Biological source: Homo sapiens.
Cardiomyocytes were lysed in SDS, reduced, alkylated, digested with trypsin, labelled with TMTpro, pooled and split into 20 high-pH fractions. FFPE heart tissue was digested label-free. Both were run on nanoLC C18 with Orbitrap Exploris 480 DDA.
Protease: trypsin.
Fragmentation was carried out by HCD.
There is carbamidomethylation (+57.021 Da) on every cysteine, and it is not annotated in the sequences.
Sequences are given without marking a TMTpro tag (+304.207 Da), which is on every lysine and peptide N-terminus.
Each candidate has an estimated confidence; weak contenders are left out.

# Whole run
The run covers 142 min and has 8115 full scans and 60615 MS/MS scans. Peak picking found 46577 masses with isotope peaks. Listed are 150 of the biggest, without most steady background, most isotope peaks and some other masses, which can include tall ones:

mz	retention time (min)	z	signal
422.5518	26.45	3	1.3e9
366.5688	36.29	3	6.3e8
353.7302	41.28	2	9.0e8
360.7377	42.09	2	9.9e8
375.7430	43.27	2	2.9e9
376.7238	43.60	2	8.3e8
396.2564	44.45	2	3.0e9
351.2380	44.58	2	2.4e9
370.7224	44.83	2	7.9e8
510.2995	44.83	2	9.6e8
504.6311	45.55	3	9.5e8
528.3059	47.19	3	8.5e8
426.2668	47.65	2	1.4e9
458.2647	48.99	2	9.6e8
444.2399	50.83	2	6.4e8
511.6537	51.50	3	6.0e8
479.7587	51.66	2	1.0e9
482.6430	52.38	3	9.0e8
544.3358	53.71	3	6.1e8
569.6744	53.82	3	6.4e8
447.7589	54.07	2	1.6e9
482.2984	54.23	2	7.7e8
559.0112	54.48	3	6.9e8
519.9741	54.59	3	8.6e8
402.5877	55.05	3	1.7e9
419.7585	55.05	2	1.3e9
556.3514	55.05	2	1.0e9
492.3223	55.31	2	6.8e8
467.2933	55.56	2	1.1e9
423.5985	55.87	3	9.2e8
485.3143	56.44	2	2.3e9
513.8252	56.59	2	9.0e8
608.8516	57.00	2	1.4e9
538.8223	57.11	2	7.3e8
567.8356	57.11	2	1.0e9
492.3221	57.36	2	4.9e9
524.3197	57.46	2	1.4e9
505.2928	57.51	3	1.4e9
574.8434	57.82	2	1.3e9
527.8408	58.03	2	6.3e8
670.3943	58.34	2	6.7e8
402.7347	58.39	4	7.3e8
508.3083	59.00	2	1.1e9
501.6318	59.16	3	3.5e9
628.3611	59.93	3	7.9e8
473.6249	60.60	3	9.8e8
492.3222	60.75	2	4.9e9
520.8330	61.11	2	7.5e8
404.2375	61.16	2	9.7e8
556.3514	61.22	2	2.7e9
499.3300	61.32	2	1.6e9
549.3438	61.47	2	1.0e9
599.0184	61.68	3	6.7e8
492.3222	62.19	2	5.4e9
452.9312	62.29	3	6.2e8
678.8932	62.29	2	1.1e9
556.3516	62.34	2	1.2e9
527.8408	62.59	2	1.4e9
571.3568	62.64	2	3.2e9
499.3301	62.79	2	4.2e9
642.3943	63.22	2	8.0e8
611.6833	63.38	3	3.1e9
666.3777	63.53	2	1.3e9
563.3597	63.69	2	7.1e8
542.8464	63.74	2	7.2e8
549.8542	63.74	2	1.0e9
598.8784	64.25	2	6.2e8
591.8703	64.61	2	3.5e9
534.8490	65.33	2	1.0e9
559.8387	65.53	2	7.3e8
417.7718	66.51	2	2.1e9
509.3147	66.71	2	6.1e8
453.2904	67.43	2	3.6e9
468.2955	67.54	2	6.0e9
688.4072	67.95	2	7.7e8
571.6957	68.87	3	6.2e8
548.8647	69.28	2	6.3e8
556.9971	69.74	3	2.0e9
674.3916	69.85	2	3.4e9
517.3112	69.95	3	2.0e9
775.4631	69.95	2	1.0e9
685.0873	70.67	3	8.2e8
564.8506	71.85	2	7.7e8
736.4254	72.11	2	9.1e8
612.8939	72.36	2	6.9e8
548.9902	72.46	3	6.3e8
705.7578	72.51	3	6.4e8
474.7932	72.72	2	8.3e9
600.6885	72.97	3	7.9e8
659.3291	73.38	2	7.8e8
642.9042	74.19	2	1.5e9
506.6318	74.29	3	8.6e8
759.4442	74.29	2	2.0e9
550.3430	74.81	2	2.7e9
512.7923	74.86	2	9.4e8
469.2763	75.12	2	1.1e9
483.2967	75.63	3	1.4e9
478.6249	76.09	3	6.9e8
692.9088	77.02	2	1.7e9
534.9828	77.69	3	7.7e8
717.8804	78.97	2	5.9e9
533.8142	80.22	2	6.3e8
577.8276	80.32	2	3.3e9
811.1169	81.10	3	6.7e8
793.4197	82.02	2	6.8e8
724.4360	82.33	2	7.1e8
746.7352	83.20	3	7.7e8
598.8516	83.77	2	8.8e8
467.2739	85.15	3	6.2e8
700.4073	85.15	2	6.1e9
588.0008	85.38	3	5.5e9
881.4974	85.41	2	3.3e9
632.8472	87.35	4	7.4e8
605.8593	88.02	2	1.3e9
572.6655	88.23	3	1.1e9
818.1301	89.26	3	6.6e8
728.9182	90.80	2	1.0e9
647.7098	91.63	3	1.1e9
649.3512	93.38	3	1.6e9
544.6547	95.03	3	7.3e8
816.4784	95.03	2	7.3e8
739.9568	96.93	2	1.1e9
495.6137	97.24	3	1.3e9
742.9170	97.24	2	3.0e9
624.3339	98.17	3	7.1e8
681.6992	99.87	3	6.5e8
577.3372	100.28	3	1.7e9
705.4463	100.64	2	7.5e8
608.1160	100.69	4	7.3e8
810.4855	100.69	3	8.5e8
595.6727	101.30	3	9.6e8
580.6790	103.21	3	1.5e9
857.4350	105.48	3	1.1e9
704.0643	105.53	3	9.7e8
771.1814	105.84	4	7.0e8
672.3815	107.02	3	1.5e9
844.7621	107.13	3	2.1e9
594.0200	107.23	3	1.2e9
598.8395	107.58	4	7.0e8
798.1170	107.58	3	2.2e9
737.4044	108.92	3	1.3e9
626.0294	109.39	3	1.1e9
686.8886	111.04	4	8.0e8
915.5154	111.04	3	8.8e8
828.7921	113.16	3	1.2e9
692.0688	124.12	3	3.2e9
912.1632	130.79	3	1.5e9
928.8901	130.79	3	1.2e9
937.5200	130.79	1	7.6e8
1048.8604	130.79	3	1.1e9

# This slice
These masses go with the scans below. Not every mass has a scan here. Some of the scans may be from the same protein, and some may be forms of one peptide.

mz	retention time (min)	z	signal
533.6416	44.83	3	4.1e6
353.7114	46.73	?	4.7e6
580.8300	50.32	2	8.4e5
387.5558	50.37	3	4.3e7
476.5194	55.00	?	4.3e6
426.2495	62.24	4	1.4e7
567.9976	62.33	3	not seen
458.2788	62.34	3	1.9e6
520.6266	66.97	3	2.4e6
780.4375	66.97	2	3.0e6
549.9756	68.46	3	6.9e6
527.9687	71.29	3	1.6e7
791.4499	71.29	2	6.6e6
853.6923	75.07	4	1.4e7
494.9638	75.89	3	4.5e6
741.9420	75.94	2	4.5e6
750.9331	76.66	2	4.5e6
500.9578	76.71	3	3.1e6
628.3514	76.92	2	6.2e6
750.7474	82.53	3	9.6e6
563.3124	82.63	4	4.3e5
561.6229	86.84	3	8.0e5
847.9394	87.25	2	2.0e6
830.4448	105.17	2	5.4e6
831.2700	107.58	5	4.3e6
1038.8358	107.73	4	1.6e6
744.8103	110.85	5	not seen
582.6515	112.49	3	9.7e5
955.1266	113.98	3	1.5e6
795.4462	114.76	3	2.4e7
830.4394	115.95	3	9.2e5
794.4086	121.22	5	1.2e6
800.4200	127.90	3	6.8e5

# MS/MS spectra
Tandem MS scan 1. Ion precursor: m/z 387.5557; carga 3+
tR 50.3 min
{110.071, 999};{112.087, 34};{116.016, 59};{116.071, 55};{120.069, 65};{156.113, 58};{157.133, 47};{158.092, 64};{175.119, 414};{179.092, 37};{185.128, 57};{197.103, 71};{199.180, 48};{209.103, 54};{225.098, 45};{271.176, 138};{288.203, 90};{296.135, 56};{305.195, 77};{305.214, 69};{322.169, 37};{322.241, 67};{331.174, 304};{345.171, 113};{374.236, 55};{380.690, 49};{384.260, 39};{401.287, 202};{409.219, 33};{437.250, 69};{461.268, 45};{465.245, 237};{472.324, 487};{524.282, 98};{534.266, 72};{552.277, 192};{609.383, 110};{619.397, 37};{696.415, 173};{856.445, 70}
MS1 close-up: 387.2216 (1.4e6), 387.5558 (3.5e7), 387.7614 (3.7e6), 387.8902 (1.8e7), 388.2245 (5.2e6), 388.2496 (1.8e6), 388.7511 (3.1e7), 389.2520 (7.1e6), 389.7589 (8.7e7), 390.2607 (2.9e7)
ID: CSHALIR
How sure: 0.99
Other possibilities: none close
Fragment ions: 110.07 is imm(H) | 472.32 is y4 | 175.12 is y1 | 465.25 is b1 | 401.29 is y3 | 552.28 is b2 | 696.42 is y6 | 271.18 is y2-NH3 | 345.17 is b3²⁺ | 609.38 is y5 | 524.28 is a2 | 288.20 is y2 | 305.20 is y5²⁺ | 534.27 is b2-H2O | 197.10 is SH-CO internal | 305.21 is intact tag | 437.25 is a1 | 158.09 is y1-NH3 | 185.13 is AL internal | 296.14 is SHA internal | 209.10 is HA internal | 380.69 is b4²⁺ | 157.13 is AL-CO internal | 225.10 is SH internal | 384.26 is y3-NH3 | 112.09 is imm(R-NH3) | 409.22 is SHAL internal

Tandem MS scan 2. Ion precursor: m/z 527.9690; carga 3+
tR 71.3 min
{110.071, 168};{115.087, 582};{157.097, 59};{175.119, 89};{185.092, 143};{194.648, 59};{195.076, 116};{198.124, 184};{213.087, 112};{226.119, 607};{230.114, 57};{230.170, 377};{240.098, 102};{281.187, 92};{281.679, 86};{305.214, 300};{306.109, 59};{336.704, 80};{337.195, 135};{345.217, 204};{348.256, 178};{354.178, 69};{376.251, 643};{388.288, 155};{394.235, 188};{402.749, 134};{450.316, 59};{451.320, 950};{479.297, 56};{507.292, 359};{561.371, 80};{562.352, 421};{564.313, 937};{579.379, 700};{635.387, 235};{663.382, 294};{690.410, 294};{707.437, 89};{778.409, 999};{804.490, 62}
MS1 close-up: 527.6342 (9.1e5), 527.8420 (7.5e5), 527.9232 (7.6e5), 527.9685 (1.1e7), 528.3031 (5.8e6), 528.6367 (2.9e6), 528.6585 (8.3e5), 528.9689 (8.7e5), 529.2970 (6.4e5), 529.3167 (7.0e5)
ID: AMGVDPQQK
How sure: 0.99
Other possibilities: none close
Fragment ions: 778.41 is b5 | 451.32 is y1 | 564.31 is b3 | 579.38 is y2 | 376.25 is b1 | 226.12 is PQ internal | 562.35 is y2-NH3 | 507.29 is b2 | 305.21 is intact tag | 663.38 is b4 | 690.41 is y3-NH3 | 635.39 is a4 | 394.24 is y4-NH3²⁺ | 198.12 is PQ-CO internal | 348.26 is a1 | 185.09 is DP-CO internal | 402.75 is y4²⁺ | 213.09 is DP internal | 707.44 is y3 | 281.68 is y2-NH3²⁺ | 561.37 is y2-H2O | 354.18 is PQQ internal | 804.49 is y4 | 157.10 is GV internal | 479.30 is a2

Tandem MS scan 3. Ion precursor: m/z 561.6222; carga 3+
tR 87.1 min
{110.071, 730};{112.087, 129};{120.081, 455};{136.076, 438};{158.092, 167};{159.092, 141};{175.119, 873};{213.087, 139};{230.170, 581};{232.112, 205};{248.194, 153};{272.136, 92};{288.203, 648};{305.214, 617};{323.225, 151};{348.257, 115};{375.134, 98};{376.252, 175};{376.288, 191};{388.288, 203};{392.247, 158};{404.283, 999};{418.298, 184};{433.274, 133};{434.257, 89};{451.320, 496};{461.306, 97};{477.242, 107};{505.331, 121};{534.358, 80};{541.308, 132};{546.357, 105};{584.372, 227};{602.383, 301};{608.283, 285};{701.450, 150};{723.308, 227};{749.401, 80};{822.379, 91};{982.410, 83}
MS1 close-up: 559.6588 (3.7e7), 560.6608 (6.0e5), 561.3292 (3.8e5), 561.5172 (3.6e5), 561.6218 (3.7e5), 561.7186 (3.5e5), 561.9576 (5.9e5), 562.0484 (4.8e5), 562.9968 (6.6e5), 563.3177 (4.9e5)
ID: VPTVCVDMSTNR
How sure: 0.99
Other possibilities: none close
Fragment ions: 404.28 is b1 | 175.12 is y1 | 305.21 is intact tag | 602.38 is b3 | 608.28 is y5 | 584.37 is b3-H2O | 723.31 is y6 | 376.29 is a1 | 158.09 is y1-NH3 | 701.45 is b4 | 112.09 is imm(R-NH3) | 477.24 is y4 | 375.13 is CVD internal | 272.14 is y2-NH3 | 822.38 is y7 | 982.41 is y8

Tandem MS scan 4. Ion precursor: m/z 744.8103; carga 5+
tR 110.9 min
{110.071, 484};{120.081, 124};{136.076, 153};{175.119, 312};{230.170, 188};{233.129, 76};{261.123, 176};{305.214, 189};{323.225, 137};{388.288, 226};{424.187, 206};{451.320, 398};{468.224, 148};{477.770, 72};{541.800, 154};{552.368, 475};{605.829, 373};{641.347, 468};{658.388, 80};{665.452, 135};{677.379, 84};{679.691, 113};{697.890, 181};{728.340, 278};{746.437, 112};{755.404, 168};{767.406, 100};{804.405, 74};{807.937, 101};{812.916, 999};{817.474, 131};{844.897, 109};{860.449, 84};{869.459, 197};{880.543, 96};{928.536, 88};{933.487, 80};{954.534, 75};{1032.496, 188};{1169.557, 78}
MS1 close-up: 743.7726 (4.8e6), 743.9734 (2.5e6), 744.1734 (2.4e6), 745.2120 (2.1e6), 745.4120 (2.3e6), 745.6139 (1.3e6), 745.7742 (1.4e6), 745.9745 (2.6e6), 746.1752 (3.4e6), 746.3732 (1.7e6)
ID: ALQEAHQQALDDLQAEEDKVNSLNK
How sure: 0.90
Other possibilities: none close
Fragment ions: 812.92 is b12²⁺ | 110.07 is imm(H) | 641.35 is b9²⁺ | 451.32 is y1 | 605.83 is b8²⁺ | 869.46 is b13²⁺ | 305.21 is intact tag | 697.89 is b10²⁺ | 755.40 is b11²⁺ | 541.80 is b7²⁺ | 817.47 is b5 | 746.44 is b4 | 677.38 is EDK internal | 860.45 is b13-H2O²⁺ | 933.49 is b14²⁺ | 954.53 is b6 | 804.41 is b12-NH3²⁺ | 477.77 is b6²⁺

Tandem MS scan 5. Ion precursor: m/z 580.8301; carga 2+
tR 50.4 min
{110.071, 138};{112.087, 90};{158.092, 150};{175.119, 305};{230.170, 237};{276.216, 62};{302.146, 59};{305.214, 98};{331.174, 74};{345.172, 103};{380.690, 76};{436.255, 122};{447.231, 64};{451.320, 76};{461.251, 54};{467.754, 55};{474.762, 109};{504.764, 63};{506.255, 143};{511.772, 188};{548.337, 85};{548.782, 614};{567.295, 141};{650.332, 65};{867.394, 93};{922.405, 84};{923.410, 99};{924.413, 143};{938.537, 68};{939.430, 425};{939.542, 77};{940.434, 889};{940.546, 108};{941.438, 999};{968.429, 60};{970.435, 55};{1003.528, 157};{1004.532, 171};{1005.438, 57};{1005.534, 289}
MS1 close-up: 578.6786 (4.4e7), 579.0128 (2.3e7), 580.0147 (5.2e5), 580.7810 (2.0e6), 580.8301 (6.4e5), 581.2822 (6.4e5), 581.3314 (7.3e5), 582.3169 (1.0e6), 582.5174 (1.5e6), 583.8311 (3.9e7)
ID: CSHALIR
How sure: 0.90
Other possibilities: none close
Fragment ions: 175.12 is y1 | 158.09 is y1-NH3 | 110.07 is imm(H) | 305.21 is intact tag | 112.09 is imm(R-NH3) | 380.69 is b4²⁺

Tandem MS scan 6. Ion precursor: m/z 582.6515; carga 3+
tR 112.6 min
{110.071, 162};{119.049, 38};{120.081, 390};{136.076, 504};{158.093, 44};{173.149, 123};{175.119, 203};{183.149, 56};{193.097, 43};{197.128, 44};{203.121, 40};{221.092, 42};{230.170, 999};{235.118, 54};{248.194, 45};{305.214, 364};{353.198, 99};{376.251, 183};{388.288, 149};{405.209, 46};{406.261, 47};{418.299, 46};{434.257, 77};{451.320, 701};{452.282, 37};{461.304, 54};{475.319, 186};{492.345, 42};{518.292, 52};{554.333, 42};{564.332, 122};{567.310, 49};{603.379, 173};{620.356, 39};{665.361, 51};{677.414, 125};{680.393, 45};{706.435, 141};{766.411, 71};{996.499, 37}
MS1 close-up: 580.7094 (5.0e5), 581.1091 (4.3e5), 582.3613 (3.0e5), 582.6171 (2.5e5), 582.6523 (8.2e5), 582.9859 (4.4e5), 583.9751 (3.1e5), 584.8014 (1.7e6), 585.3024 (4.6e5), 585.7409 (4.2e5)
ID: AVQFTETFLTER
How sure: 0.99
Other possibilities: none close
Fragment ions: 120.08 is imm(F) | 305.21 is intact tag | 175.12 is y1 | 475.32 is b2 | 376.25 is b1 | 603.38 is b3 | 766.41 is y6 | 518.29 is y4 | 665.36 is y5 | 405.21 is y3 | 158.09 is y1-NH3 | 996.50 is y8

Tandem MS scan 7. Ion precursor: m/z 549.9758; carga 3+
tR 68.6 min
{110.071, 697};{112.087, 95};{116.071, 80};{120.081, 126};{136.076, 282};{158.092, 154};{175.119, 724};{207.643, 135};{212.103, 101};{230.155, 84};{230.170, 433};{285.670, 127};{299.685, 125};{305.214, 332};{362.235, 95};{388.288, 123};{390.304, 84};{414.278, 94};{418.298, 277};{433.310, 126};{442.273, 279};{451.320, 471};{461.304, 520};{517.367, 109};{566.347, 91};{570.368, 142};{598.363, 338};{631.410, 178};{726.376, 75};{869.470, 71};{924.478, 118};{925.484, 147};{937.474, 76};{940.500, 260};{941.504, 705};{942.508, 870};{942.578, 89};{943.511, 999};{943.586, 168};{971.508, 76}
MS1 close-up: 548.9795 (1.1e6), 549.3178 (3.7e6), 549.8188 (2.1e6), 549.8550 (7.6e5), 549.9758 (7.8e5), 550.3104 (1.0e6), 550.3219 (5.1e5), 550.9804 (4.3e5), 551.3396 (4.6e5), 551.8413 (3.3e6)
ID: GVHIPNCDK
How sure: 0.99
Other possibilities: none close
Fragment ions: 110.07 is imm(H) | 461.30 is b2 | 451.32 is y1 | 598.36 is b3 | 305.21 is intact tag | 570.37 is a3 | 433.31 is a2 | 299.69 is b3²⁺ | 362.24 is b1 | 566.35 is y2 | 937.47 is y5 | 726.38 is y3

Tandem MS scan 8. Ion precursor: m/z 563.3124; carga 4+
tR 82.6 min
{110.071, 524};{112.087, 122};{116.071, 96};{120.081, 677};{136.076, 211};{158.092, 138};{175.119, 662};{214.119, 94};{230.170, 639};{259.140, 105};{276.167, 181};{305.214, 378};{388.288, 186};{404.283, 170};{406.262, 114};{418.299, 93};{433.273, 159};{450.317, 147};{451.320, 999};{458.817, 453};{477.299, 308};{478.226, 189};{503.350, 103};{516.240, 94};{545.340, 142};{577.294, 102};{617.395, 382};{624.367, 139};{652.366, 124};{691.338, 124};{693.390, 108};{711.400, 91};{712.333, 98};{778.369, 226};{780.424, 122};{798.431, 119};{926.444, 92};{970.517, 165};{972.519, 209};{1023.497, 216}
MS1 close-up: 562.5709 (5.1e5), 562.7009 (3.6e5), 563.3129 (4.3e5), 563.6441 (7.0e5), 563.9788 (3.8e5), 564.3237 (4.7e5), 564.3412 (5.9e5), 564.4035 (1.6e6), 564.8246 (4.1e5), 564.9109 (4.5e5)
ID: VVNVANVGAVPSGQDNIHR
How sure: 0.90
Other possibilities: none close
Fragment ions: 175.12 is y1 | 110.07 is imm(H) | 617.40 is b3 | 305.21 is intact tag | 1023.50 is y9 | 404.28 is b1 | 158.09 is y1-NH3 | 112.09 is imm(R-NH3) | 503.35 is b2 | 926.44 is y8

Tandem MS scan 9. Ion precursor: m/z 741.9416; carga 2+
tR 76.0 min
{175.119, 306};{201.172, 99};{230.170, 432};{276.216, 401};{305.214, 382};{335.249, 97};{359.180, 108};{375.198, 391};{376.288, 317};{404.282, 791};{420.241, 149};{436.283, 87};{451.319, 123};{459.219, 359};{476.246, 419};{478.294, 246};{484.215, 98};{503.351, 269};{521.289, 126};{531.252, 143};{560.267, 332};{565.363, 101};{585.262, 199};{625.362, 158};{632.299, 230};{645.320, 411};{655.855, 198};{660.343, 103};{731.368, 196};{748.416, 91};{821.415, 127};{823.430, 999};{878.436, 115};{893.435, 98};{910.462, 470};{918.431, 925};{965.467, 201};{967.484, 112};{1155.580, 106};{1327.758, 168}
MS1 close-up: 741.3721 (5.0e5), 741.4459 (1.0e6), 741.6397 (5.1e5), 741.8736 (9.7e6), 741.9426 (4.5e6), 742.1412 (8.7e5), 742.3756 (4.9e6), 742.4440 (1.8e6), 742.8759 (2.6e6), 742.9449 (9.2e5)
ID: DTINGLNK
How sure: 0.90
Other possibilities: none close
Fragment ions: 305.21 is intact tag | 420.24 is b1 | 521.29 is b2 | 451.32 is y1 | 565.36 is y2 | 748.42 is b4

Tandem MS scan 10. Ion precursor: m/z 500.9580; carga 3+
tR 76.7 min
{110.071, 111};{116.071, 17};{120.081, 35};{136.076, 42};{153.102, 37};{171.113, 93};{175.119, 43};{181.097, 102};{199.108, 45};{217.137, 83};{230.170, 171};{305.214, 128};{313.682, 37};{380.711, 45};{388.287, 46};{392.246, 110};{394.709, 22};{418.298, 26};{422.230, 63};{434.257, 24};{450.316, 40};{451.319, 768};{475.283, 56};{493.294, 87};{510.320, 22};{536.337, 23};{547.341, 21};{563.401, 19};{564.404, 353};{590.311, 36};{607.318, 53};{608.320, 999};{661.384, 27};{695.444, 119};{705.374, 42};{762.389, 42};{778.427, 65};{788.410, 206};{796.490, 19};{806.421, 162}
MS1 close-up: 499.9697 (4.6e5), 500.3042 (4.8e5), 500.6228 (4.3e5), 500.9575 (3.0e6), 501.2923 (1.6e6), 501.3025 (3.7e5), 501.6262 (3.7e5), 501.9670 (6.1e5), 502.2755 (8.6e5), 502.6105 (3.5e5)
ID: STDPTMIK
How sure: 0.99
Other possibilities: none close
Fragment ions: 608.32 is b3 | 451.32 is y1 | 564.40 is y2 | 788.41 is b5-H2O | 806.42 is b5 | 305.21 is intact tag | 695.44 is y3 | 392.25 is b1 | 181.10 is PT-H2O internal | 171.11 is PT-CO internal | 493.29 is b2 | 778.43 is a5 | 475.28 is b2-H2O | 199.11 is PT internal | 705.37 is b4 | 590.31 is b3-H2O | 796.49 is y4

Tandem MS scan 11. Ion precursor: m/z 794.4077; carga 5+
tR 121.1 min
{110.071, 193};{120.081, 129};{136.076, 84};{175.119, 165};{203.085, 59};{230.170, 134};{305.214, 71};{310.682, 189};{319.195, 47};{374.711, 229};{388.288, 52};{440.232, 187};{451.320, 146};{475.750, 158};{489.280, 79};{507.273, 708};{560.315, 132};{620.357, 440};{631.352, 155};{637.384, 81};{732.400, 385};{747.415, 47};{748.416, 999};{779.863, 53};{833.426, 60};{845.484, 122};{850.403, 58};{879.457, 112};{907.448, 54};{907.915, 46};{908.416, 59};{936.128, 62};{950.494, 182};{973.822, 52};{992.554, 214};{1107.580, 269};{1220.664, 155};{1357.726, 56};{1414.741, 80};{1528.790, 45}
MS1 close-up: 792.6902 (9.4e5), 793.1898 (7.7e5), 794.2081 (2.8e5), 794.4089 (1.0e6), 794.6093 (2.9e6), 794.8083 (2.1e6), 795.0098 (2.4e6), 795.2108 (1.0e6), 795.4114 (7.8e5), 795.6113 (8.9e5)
ID: SDLQMAVLSFEKDDDHNGHIDFITAASNLR
How sure: 0.99
Other possibilities: none close
Fragment ions: 748.42 is b4 | 507.27 is b2 | 620.36 is b3 | 732.40 is y7 | 1107.58 is y10 | 992.55 is y9 | 110.07 is imm(H) | 950.49 is b6 | 175.12 is y1 | 631.35 is y6 | 1220.66 is y11 | 560.32 is y5 | 120.08 is imm(F) | 845.48 is y8 | 879.46 is b5 | 1414.74 is y13 | 489.28 is y4 | 305.21 is intact tag | 936.13 is y22³⁺ | 833.43 is y15²⁺ | 203.09 is MA internal | 1357.73 is y12 | 973.82 is y23³⁺ | 1528.79 is y14

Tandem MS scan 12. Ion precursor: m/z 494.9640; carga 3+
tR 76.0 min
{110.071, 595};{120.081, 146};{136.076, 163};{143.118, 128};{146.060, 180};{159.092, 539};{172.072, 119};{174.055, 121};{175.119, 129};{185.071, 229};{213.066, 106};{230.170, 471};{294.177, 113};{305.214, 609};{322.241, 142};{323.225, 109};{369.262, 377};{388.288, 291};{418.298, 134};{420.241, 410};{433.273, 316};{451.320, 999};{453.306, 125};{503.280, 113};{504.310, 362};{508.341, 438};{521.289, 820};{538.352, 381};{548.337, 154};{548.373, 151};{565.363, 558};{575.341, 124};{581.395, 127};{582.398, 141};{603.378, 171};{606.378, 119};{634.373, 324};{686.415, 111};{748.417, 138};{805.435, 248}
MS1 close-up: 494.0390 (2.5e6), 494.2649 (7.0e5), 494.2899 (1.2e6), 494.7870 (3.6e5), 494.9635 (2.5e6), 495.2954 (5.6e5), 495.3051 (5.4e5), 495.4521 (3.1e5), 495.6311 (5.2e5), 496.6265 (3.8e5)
Same neutral mass as scan 9, in a different charge state and at about the same time. Recurring here: scan 9's b1, b2, b4, y1 and y2.
ID: DTINGLNK
How sure: 0.99
Other possibilities: none close
Fragment ions: 451.32 is y1 | 521.29 is b2 | 305.21 is intact tag | 565.36 is y2 | 420.24 is b1 | 634.37 is b3 | 805.44 is b5 | 548.34 is y2-NH3 | 748.42 is b4 | 606.38 is a3 | 503.28 is b2-H2O

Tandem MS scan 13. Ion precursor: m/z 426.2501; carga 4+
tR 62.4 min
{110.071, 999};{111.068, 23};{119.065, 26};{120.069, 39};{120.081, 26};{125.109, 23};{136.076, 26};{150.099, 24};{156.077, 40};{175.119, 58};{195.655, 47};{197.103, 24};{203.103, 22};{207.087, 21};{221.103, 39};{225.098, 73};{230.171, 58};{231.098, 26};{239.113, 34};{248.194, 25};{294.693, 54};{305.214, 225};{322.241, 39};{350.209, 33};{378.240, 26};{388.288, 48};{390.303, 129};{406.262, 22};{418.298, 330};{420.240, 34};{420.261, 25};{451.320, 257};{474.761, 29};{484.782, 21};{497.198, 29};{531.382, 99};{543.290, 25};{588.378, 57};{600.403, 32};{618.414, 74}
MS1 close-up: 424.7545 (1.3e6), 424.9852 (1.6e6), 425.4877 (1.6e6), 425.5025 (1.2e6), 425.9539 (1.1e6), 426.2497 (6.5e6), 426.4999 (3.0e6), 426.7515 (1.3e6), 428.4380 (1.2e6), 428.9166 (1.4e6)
ID: ILSHTEEHK
How sure: 0.99
Other possibilities: none close
Fragment ions: 110.07 is imm(H) | 418.30 is b1 | 451.32 is y1 | 305.21 is intact tag | 390.30 is a1 | 531.38 is b2 | 618.41 is b3 | 225.10 is SH internal | 588.38 is y2 | 294.69 is y2²⁺ | 221.10 is HT-H2O internal | 239.11 is HT internal | 350.21 is y3-H2O²⁺ | 600.40 is b3-H2O | 497.20 is HTEE internal | 378.24 is b4²⁺ | 231.10 is TE internal | 197.10 is SH-CO internal | 203.10 is TE-CO internal | 207.09 is SH-H2O internal

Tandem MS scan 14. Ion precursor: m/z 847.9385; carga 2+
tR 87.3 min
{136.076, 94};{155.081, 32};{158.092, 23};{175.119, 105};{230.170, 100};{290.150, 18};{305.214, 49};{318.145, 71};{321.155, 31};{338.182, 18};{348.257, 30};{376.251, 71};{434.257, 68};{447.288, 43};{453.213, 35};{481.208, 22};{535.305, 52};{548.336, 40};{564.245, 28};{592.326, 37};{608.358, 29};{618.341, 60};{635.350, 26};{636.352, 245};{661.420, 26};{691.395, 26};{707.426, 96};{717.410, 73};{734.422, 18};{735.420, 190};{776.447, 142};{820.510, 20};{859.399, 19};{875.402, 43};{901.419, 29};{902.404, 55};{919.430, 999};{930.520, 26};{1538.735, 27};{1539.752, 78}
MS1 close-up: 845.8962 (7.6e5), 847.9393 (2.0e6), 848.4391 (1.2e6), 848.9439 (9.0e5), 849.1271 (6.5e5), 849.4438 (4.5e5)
ID: AATLDPGYYTYR
How sure: 0.99
Other possibilities: none close
Fragment ions: 919.43 is y7 | 776.45 is b5 | 175.12 is y1 | 136.08 is imm(Y) | 318.15 is PGY internal | 376.25 is b1 | 902.40 is y7-NH3 | 305.21 is intact tag | 447.29 is b2 | 548.34 is b3 | 155.08 is PG internal | 321.16 is y2-NH3 | 348.26 is a1 | 901.42 is y7-H2O | 661.42 is b4 | 930.52 is b7 | 158.09 is y1-NH3 | 481.21 is PGYY internal | 338.18 is y2

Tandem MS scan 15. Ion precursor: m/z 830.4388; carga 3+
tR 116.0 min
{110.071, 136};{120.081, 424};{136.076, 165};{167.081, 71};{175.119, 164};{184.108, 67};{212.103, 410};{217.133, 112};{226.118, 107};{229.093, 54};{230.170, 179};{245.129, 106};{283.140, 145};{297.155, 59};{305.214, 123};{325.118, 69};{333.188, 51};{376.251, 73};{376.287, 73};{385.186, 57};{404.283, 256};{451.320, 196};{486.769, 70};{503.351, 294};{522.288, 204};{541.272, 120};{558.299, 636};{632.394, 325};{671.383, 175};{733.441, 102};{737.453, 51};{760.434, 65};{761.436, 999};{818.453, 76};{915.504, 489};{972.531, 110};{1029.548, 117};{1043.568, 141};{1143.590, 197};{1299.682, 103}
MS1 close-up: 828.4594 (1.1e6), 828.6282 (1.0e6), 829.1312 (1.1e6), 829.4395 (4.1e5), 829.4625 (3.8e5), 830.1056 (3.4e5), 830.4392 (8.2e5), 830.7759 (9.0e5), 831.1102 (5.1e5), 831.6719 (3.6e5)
ID: VVEEPNAFGVNNPFLPQASR
How sure: 0.99
Other possibilities: none close
Fragment ions: 761.44 is b4 | 558.30 is y5 | 915.50 is y8 | 120.08 is imm(F) | 212.10 is PN internal | 632.39 is b3 | 503.35 is b2 | 404.28 is b1 | 1143.59 is y10 | 671.38 is y6 | 175.12 is y1 | 283.14 is PNA internal | 1043.57 is b7 | 305.21 is intact tag | 541.27 is y5-NH3 | 1029.55 is y9 | 217.13 is PF-CO internal | 972.53 is b6 | 226.12 is PQ internal | 245.13 is PF internal | 1299.68 is y12 | 733.44 is a4 | 818.45 is y7 | 376.29 is a1 | 184.11 is PN-CO internal | 297.16 is PQA internal | 229.09 is NN internal | 333.19 is y3

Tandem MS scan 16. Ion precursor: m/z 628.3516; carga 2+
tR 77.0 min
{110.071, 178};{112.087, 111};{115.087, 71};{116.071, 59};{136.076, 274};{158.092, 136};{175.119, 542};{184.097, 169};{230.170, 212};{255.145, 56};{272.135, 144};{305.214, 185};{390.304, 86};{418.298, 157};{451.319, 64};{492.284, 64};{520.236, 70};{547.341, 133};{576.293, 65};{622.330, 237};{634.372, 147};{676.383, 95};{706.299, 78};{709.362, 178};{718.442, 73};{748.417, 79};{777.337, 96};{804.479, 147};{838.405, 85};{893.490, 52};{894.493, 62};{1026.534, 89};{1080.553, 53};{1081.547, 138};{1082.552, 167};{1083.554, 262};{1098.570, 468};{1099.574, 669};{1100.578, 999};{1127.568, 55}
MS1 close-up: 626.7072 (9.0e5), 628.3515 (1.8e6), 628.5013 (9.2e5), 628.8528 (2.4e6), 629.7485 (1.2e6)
ID: IESLGYNR
How sure: 0.99
Other possibilities: none close
Fragment ions: 175.12 is y1 | 136.08 is imm(Y) | 622.33 is y5 | 305.21 is intact tag | 709.36 is y6 | 418.30 is b1 | 634.37 is b3 | 804.48 is b5 | 272.14 is y2-NH3 | 158.09 is y1-NH3 | 547.34 is b2 | 112.09 is imm(R-NH3) | 390.30 is a1 | 838.41 is y7

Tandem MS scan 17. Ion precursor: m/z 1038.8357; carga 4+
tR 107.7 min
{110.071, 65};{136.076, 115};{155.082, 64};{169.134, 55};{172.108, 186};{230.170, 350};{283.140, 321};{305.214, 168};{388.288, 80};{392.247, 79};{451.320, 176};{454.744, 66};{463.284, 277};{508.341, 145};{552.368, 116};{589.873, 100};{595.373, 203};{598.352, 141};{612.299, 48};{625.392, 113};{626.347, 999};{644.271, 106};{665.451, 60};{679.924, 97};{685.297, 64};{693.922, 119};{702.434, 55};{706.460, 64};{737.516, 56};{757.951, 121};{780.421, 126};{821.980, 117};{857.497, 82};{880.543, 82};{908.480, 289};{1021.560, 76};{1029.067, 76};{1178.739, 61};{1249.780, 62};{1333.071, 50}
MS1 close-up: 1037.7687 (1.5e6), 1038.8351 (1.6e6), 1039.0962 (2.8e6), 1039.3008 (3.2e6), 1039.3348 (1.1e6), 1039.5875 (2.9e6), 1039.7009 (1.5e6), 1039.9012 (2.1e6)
Against scan 4, the neutral mass is about 432.30 Da heavier. Recurring here: scan 4's y1. Shifted by that mass, divided by the ion's charge: scan 4's b4 to 1178.74 (b5 here), b5 to 1249.78 (b6 here), b6²⁺ to 693.92 (b7²⁺ here), b7²⁺ to 757.95 (b8²⁺ here), b8²⁺ to 821.98 (b9²⁺ here).
ID: KALQEAHQQALDDLQAEEDKVNSLNK
How sure: 0.90
Other possibilities: none close
Fragment ions: 451.32 is y1 | 305.21 is intact tag | 757.95 is b8²⁺ | 693.92 is b7²⁺ | 821.98 is b9²⁺ | 625.39 is b6²⁺ | 589.87 is b5²⁺ | 857.50 is b10²⁺ | 1029.07 is b13²⁺ | 110.07 is imm(H) | 1249.78 is b6 | 1178.74 is b5 | 737.52 is b1

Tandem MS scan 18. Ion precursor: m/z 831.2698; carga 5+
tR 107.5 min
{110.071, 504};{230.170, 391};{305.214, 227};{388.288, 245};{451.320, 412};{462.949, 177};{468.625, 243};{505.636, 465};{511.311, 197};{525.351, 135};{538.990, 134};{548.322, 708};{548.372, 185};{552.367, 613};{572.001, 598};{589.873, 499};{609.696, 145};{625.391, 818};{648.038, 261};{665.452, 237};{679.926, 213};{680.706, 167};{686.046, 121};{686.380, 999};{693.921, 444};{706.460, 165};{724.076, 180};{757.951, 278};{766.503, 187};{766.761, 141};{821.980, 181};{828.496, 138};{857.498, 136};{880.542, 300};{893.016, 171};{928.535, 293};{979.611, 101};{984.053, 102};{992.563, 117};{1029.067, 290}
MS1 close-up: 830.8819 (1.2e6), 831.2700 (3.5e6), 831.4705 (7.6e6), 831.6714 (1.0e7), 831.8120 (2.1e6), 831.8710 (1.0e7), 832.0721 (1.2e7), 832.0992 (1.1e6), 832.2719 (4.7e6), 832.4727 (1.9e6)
The same neutral mass as scan 17, in a different charge state and at about the same time. The peaks in common include scan 17's b5²⁺, b6²⁺, b7²⁺, b8²⁺, b9²⁺, b10²⁺, b13²⁺ and y1.
ID: KALQEAHQQALDDLQAEEDKVNSLNK
How sure: 0.99
Other possibilities: none close
Fragment ions: 686.38 is b13³⁺ | 625.39 is b6²⁺ | 548.32 is b9³⁺ | 572.00 is b10³⁺ | 110.07 is imm(H) | 589.87 is b5²⁺ | 505.64 is b8³⁺ | 693.92 is b7²⁺ | 451.32 is y1 | 1029.07 is b13²⁺ | 757.95 is b8²⁺ | 648.04 is b12³⁺ | 305.21 is intact tag | 821.98 is b9²⁺ | 724.08 is b14³⁺ | 462.95 is b7³⁺ | 609.70 is b11³⁺ | 766.76 is b15³⁺ | 857.50 is b10²⁺ | 525.35 is b4²⁺

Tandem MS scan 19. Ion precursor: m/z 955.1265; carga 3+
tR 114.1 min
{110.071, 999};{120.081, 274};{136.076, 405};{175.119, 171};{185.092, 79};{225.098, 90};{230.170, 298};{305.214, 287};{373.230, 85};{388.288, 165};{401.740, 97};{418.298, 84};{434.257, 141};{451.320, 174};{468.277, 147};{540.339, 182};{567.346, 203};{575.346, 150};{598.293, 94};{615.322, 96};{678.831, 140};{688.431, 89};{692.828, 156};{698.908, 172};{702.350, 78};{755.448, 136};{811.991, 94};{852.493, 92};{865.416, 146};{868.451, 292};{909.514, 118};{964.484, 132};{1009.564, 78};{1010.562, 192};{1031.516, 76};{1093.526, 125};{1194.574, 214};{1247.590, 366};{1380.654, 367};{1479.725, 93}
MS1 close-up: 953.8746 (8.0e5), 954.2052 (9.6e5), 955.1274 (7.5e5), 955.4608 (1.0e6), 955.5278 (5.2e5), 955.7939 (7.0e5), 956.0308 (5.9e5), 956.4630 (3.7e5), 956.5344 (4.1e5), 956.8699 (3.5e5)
ID: YVWDYTDHVWTEVYSPSQQR
How sure: 0.99
Other possibilities: none close
Fragment ions: 110.07 is imm(H) | 136.08 is imm(Y) | 1380.65 is y11 | 1247.59 is b7 | 868.45 is b4 | 305.21 is intact tag | 1194.57 is y10 | 567.35 is b2 | 175.12 is y1 | 692.83 is b8²⁺ | 468.28 is b1 | 865.42 is y7 | 964.48 is y8 | 1093.53 is y9 | 615.32 is y5 | 598.29 is y5-NH3 | 1479.73 is y12 | 185.09 is SP internal | 702.35 is y6 | 1031.52 is b5

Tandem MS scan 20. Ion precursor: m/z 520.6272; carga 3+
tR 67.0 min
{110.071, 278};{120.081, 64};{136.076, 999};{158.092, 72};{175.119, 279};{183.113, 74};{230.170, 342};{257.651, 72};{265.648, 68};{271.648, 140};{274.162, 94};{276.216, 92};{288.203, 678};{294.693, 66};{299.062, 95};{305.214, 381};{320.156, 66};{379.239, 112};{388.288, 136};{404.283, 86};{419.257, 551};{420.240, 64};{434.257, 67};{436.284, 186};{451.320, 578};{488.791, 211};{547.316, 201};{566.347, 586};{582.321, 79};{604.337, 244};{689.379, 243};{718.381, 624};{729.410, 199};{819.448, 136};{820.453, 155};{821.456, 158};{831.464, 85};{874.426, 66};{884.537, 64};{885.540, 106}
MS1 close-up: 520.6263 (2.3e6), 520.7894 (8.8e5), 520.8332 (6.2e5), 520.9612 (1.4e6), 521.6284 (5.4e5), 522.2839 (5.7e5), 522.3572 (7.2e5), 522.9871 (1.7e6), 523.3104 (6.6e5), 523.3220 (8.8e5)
ID: NQGNLYDK
How sure: 0.99
Other possibilities: none close
Fragment ions: 136.08 is imm(Y) | 718.38 is b4 | 566.35 is y2 | 451.32 is y1 | 419.26 is b1 | 305.21 is intact tag | 604.34 is b3 | 547.32 is b2 | 729.41 is y3 | 831.46 is b5

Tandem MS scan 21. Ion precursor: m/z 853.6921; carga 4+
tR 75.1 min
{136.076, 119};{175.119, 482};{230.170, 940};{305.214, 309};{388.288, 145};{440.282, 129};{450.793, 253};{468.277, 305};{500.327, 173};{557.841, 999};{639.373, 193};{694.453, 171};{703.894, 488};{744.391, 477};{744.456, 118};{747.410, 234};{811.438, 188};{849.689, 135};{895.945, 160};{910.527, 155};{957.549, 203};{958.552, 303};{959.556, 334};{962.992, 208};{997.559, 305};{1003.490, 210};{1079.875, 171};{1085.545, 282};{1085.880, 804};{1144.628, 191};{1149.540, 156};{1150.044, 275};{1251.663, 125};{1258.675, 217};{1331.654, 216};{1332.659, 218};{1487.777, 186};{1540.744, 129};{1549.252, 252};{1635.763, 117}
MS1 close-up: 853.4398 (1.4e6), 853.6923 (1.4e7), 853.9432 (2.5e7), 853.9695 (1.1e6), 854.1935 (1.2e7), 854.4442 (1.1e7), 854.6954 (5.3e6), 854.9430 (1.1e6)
ID: YKVDYESQSTDTQNFSSESKR
How sure: 0.99
Other possibilities: none close
Fragment ions: 557.84 is b4²⁺ | 703.89 is b6²⁺ | 175.12 is y1 | 744.39 is y10²⁺ | 305.21 is intact tag | 468.28 is b1 | 997.56 is y6 | 1150.04 is y17²⁺ iso1 | 450.79 is b2²⁺ | 747.41 is b7²⁺ | 1258.68 is y8 | 1003.49 is y15²⁺ | 962.99 is b11²⁺ | 639.37 is b5²⁺ | 1144.63 is y7 | 811.44 is b8²⁺ | 1487.78 is y10 | 500.33 is b3²⁺ | 1079.88 is b20³⁺ | 694.45 is y3 | 895.95 is y13²⁺ | 1149.54 is y17²⁺ | 910.53 is y5 | 440.28 is a1 | 136.08 is imm(Y)

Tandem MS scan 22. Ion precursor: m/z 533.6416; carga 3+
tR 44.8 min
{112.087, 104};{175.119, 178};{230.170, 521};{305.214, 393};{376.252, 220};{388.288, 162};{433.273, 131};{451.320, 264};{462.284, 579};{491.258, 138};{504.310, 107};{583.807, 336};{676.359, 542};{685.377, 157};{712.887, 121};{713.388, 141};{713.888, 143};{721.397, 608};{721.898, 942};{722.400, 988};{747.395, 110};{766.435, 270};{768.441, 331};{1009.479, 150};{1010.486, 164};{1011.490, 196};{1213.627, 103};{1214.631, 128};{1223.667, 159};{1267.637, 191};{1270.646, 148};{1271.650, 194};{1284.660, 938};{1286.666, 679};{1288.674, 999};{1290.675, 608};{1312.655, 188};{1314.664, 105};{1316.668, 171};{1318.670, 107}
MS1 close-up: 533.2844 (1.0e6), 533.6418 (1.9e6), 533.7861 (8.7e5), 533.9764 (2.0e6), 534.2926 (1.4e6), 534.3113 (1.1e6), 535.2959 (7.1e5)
ID: AGAGDASGTRK
How sure: 0.99
Other possibilities: none close
Fragment ions: 462.28 is y6²⁺ | 676.36 is b5 | 305.21 is intact tag | 451.32 is y1 | 376.25 is b1 | 1223.67 is y10 | 433.27 is b2 | 747.40 is b6 | 504.31 is b3 | 112.09 is imm(R-NH3)

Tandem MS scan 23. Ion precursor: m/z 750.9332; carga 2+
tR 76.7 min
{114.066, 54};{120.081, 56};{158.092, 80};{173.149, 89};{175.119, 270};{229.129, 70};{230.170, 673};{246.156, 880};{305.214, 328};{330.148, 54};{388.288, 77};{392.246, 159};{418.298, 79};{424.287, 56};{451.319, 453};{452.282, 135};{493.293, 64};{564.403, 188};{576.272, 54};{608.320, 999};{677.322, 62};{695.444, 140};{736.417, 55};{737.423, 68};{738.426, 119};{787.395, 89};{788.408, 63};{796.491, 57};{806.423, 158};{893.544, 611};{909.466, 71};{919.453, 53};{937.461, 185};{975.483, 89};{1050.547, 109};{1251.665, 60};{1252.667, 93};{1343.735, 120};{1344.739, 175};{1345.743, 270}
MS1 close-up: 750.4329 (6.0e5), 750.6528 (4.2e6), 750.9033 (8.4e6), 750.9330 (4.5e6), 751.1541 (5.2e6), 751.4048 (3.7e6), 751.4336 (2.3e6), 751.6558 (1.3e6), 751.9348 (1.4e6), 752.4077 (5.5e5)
Same neutral mass as scan 10, at another charge and at about the same time. Shared peaks include that scan's b1, b2, b3, b5, y1, y2, y3 and y4.
ID: STDPTMIK
How sure: 0.99
Other possibilities: none close
Fragment ions: 608.32 is b3 | 893.54 is y5 | 451.32 is y1 | 305.21 is intact tag | 564.40 is y2 | 937.46 is b6 | 392.25 is b1 | 806.42 is b5 | 695.44 is y3 | 1050.55 is b7 | 909.47 is a6 | 493.29 is b2 | 788.41 is b5-H2O | 796.49 is y4 | 330.15 is PTM internal | 919.45 is b6-H2O

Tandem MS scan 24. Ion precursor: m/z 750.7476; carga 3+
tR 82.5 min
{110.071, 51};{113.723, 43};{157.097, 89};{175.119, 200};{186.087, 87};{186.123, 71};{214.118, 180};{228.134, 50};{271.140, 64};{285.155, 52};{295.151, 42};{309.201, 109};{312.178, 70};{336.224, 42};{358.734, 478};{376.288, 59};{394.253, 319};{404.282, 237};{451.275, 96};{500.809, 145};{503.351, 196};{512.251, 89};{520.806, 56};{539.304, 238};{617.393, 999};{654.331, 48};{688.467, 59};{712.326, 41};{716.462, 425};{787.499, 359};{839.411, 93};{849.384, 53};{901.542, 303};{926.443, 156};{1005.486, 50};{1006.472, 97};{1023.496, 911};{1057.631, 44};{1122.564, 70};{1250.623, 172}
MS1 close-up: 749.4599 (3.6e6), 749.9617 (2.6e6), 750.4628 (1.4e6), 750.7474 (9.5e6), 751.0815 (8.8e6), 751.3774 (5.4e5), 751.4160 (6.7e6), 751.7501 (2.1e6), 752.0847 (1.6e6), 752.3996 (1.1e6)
The same neutral mass as scan 8, at another charge and at about the same time. Recurring here: scan 8's b1, b2, b3, y1, y8 and y9.
ID: VVNVANVGAVPSGQDNIHR
How sure: 0.99
Other possibilities: none close
Fragment ions: 617.39 is b3 | 1023.50 is y9 | 716.46 is b4 | 787.50 is b5 | 901.54 is b6 | 539.30 is y4 | 404.28 is b1 | 175.12 is y1 | 503.35 is b2 | 214.12 is VN internal | 1250.62 is y12 | 926.44 is y8 | 1006.47 is y9-NH3 | 839.41 is y7 | 512.25 is y9²⁺ | 157.10 is VG internal | 186.09 is AN internal | 186.12 is VN-CO internal | 1122.56 is y10 | 312.18 is y2 | 271.14 is NVG internal | 688.47 is a4 | 376.29 is a1 | 285.16 is NVA internal | 110.07 is imm(H) | 228.13 is NI internal | 1005.49 is y9-H2O | 654.33 is y5 | 1057.63 is b8 | 295.15 is y2-NH3

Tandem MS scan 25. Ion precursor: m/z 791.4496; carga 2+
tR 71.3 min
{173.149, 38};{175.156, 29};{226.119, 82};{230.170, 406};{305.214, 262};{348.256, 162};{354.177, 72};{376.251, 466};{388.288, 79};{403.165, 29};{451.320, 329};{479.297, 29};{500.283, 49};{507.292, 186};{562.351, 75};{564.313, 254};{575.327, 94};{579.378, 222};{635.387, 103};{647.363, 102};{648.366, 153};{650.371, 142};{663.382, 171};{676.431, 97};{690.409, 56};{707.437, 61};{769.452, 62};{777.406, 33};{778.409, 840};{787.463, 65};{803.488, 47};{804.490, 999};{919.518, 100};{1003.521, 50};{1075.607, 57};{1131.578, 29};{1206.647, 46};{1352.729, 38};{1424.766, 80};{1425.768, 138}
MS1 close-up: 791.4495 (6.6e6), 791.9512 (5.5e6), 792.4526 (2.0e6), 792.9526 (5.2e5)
Same neutral mass as scan 2, in a different charge state and at about the same time. The peaks in common include scan 2's b2, b3, b4, b5, y1, y2, y3 and y4.
ID: AMGVDPQQK
How sure: 0.99
Other possibilities: none close
Fragment ions: 804.49 is y4 | 778.41 is b5 | 376.25 is b1 | 451.32 is y1 | 305.21 is intact tag | 564.31 is b3 | 579.38 is y2 | 507.29 is b2 | 663.38 is b4 | 348.26 is a1 | 635.39 is a4 | 919.52 is y5 | 226.12 is PQ internal | 562.35 is y2-NH3 | 354.18 is PQQ internal | 787.46 is y4-NH3 | 707.44 is y3 | 1075.61 is y7 | 690.41 is y3-NH3 | 1003.52 is b7 | 1206.65 is y8 | 1131.58 is b8 | 403.17 is MGVD internal | 479.30 is a2

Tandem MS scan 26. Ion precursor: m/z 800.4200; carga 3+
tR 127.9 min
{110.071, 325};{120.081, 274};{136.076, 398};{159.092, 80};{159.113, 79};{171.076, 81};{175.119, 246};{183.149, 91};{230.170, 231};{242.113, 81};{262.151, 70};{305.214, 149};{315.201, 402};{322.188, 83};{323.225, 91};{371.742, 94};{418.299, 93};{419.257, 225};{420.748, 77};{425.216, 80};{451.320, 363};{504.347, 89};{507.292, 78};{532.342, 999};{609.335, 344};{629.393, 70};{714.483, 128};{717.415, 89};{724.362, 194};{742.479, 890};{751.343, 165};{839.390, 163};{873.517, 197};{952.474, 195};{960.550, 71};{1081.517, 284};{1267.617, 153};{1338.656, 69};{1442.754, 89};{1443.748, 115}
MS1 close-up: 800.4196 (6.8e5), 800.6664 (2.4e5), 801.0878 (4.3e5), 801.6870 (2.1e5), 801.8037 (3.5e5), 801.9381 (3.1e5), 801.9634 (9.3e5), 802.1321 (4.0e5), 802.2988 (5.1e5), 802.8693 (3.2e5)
ID: NLPIMSTASVEIDDALYSR
How sure: 0.99
Other possibilities: none close
Fragment ions: 532.34 is b2 | 742.48 is b4 | 136.08 is imm(Y) | 609.34 is y5 | 1081.52 is y9 | 175.12 is y1 | 419.26 is b1 | 873.52 is b5 | 952.47 is y8 | 724.36 is y6 | 839.39 is y7 | 1267.62 is y11 | 305.21 is intact tag | 714.48 is a4 | 504.35 is a2 | 425.22 is y3 | 960.55 is b6 | 262.15 is y2 | 629.39 is b3 | 1338.66 is y12

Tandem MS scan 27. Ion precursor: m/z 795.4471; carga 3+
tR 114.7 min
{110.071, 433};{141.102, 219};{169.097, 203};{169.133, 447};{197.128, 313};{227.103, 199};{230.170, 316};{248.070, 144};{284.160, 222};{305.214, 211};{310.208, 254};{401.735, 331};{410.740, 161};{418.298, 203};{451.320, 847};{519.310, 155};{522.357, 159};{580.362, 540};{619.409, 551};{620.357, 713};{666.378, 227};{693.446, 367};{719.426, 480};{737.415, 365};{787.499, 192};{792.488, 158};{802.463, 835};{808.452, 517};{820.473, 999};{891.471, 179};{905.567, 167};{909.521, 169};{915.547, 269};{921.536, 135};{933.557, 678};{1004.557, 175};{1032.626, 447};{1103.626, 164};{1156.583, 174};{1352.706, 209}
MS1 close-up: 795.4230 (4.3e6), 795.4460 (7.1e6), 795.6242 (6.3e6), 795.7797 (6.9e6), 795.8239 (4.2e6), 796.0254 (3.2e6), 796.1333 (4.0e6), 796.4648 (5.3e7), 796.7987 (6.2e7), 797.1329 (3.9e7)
ID: LSDVTLVPVSCSELEK
How sure: 0.99
Other possibilities: none close
Fragment ions: 820.47 is b5 | 451.32 is y1 | 802.46 is b5-H2O | 620.36 is b3 | 933.56 is b6 | 580.36 is y2 | 719.43 is b4 | 169.13 is VP-CO internal | 1032.63 is b7 | 693.45 is y3 | 197.13 is VP internal | 915.55 is b6-H2O | 284.16 is PVS internal | 305.21 is intact tag | 1352.71 is y9 | 418.30 is b1 | 1156.58 is y7 | 909.52 is y5 | 905.57 is a6 | 248.07 is SC internal

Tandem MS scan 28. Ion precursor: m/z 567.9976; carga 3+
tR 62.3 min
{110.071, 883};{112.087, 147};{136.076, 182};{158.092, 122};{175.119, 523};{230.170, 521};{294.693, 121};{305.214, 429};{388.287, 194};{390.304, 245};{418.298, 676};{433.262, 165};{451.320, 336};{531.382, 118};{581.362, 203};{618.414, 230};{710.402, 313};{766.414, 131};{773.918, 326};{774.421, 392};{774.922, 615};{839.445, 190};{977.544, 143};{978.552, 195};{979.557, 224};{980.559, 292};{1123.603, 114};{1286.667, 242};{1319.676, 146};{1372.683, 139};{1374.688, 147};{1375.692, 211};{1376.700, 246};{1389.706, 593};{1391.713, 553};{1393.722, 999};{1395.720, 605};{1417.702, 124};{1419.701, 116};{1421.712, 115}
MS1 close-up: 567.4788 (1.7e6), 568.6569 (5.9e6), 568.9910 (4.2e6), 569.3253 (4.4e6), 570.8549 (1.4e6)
The same neutral mass as scan 13, at another charge and at about the same time. The peaks in common include that scan's b1, b2, b3, y1 and y2²⁺.
ID: ILSHTEEHK
How sure: 0.99
Other possibilities: none close
Fragment ions: 110.07 is imm(H) | 418.30 is b1 | 305.21 is intact tag | 451.32 is y1 | 390.30 is a1 | 618.41 is b3 | 294.69 is y2²⁺ | 531.38 is b2
Likely interfering peptide: LYEEGSNKR/3 at m/z 568.66, with 175.12 is y1 | 581.36 is b2 | 710.40 is b3 | 839.45 is b4 | 1123.60 is y7 | 1286.67 is y8

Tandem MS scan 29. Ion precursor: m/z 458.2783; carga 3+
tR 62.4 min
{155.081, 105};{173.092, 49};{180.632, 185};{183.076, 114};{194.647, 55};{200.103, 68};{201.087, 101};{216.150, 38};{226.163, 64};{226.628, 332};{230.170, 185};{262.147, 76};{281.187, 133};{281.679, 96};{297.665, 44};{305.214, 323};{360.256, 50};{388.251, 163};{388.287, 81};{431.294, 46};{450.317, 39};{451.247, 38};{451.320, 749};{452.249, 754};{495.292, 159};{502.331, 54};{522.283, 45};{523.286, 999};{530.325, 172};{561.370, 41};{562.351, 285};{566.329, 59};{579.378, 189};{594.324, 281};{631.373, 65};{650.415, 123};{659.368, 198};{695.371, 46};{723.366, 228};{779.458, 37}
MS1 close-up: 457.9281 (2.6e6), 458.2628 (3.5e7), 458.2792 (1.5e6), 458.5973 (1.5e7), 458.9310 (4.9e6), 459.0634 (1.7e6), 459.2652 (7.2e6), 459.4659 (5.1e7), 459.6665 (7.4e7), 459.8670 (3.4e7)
ID: MSATRAK
How sure: 0.35
Other possibilities: none close
Fragment ions: 523.29 is b2 | 451.32 is y1 | 305.21 is intact tag | 594.32 is b3 | 495.29 is a2 | 226.16 is y1²⁺ | 566.33 is a3 | 695.37 is b4

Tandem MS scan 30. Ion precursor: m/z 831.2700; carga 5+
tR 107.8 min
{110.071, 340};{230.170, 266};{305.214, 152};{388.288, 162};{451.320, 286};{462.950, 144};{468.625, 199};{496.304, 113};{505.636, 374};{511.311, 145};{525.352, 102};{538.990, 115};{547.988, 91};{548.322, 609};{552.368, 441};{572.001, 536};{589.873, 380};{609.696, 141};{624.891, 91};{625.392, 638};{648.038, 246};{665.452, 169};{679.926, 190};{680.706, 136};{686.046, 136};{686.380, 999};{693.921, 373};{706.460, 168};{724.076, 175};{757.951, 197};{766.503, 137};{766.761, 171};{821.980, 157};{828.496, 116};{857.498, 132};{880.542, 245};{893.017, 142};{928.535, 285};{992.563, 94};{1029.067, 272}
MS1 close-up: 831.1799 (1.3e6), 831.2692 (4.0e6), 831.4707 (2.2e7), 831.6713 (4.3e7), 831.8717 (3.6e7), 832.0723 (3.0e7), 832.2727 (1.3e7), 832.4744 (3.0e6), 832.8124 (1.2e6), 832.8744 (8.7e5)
The same neutral mass as scan 17, in a different charge state and at about the same time. The peaks in common include scan 17's b5²⁺, b6²⁺, b7²⁺, b8²⁺, b9²⁺, b10²⁺, b13²⁺ and y1.
ID: KALQEAHQQALDDLQAEEDKVNSLNK
How sure: 0.99
Other possibilities: none close
Fragment ions: 686.38 is b13³⁺ | 625.39 is b6²⁺ | 548.32 is b9³⁺ | 572.00 is b10³⁺ | 589.87 is b5²⁺ | 505.64 is b8³⁺ | 693.92 is b7²⁺ | 110.07 is imm(H) | 451.32 is y1 | 1029.07 is b13²⁺ | 648.04 is b12³⁺ | 757.95 is b8²⁺ | 724.08 is b14³⁺ | 766.76 is b15³⁺ | 821.98 is b9²⁺ | 305.21 is intact tag | 462.95 is b7³⁺ | 609.70 is b11³⁺ | 857.50 is b10²⁺ | 525.35 is b4²⁺

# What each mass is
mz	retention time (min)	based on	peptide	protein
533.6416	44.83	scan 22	AGAGDASGTRK	HACD2
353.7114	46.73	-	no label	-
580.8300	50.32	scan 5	CSHALIR	DDAH2
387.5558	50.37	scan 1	CSHALIR	DDAH2
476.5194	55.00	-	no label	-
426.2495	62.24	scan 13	ILSHTEEHK	HACD2
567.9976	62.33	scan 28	ILSHTEEHK	HACD2
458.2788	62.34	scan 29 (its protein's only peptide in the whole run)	MSATRAK (only a guess)	C16orf87, if the peptide is right (rests on one peptide)
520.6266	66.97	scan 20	NQGNLYDK	STT3B
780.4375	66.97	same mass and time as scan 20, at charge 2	NQGNLYDK	STT3B
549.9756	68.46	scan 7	GVHIPNCDK	IGFBP3
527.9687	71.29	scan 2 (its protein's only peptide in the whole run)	AMGVDPQQK	MYOZ1 (rests on one peptide)
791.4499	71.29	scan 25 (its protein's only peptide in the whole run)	AMGVDPQQK	MYOZ1 (rests on one peptide)
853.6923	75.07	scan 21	YKVDYESQSTDTQNFSSESKR	IGFBP3
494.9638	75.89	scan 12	DTINGLNK	NGLY1
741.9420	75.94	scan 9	DTINGLNK	NGLY1
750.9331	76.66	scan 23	STDPTMIK	AP3B1
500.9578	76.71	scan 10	STDPTMIK	AP3B1
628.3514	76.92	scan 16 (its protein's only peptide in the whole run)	IESLGYNR	ALG13 (rests on one peptide)
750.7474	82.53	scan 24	VVNVANVGAVPSGQDNIHR	AP3B1
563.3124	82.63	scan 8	VVNVANVGAVPSGQDNIHR	AP3B1
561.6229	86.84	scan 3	VPTVCVDMSTNR	ARAF
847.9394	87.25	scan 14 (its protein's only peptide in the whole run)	AATLDPGYYTYR	STRA6 (rests on one peptide)
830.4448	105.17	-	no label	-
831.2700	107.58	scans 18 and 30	KALQEAHQQALDDLQAEEDKVNSLNK	MYH3
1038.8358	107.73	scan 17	KALQEAHQQALDDLQAEEDKVNSLNK	MYH3
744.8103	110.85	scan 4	ALQEAHQQALDDLQAEEDKVNSLNK	MYH3
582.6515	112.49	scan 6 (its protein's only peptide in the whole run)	AVQFTETFLTER	TRPC4AP (rests on one peptide)
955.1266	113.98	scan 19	YVWDYTDHVWTEVYSPSQQR	NGLY1
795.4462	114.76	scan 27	LSDVTLVPVSCSELEK	DDAH2
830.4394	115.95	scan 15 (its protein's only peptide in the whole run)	VVEEPNAFGVNNPFLPQASR	GNPTG (rests on one peptide)
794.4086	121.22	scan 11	SDLQMAVLSFEKDDDHNGHIDFITAASNLR	UBA6
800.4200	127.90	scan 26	NLPIMSTASVEIDDALYSR	UBA6

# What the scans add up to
- Scans 1, 5 and 27: 2 peptides of Putative hydrolase DDAH2 (DDAH2, O95865). These scans cover residues 11-17 and 252-267 of its 285 residues.
- Scans 4, 17, 18 and 30: 2 peptides of Myosin-3 (MYH3, P11055). These scans cover residues 998-1023 of its 1940 residues.
- Scans 7 and 21: 2 peptides of Insulin-like growth factor-binding protein 3 (IGFBP3, P17936). These scans cover residues 186-206 and 234-242 of its 291 residues.
- Scans 8, 10, 23 and 24: 2 peptides of AP-3 complex subunit beta-1 (AP3B1, O00203). These scans cover residues 379-386 and 1026-1044 of its 1094 residues.
- Scans 9, 12 and 19: 2 peptides of Peptide-N(4)-(N-acetyl-beta-glucosaminyl)asparagine amidase (NGLY1, Q96IV0). These scans cover residues 329-348 and 412-419 of its 654 residues.
- Scans 11 and 26: 2 peptides of Ubiquitin-like modifier-activating enzyme 6 (UBA6, A0AVT1). These scans cover residues 28-46 and 840-869 of its 1052 residues.
- Scans 13, 22 and 28: 2 peptides of Very-long-chain (3R)-3-hydroxyacyl-CoA dehydratase 2 (HACD2, Q6Y1H2). These scans cover residues 20-30 and 243-251 of its 254 residues.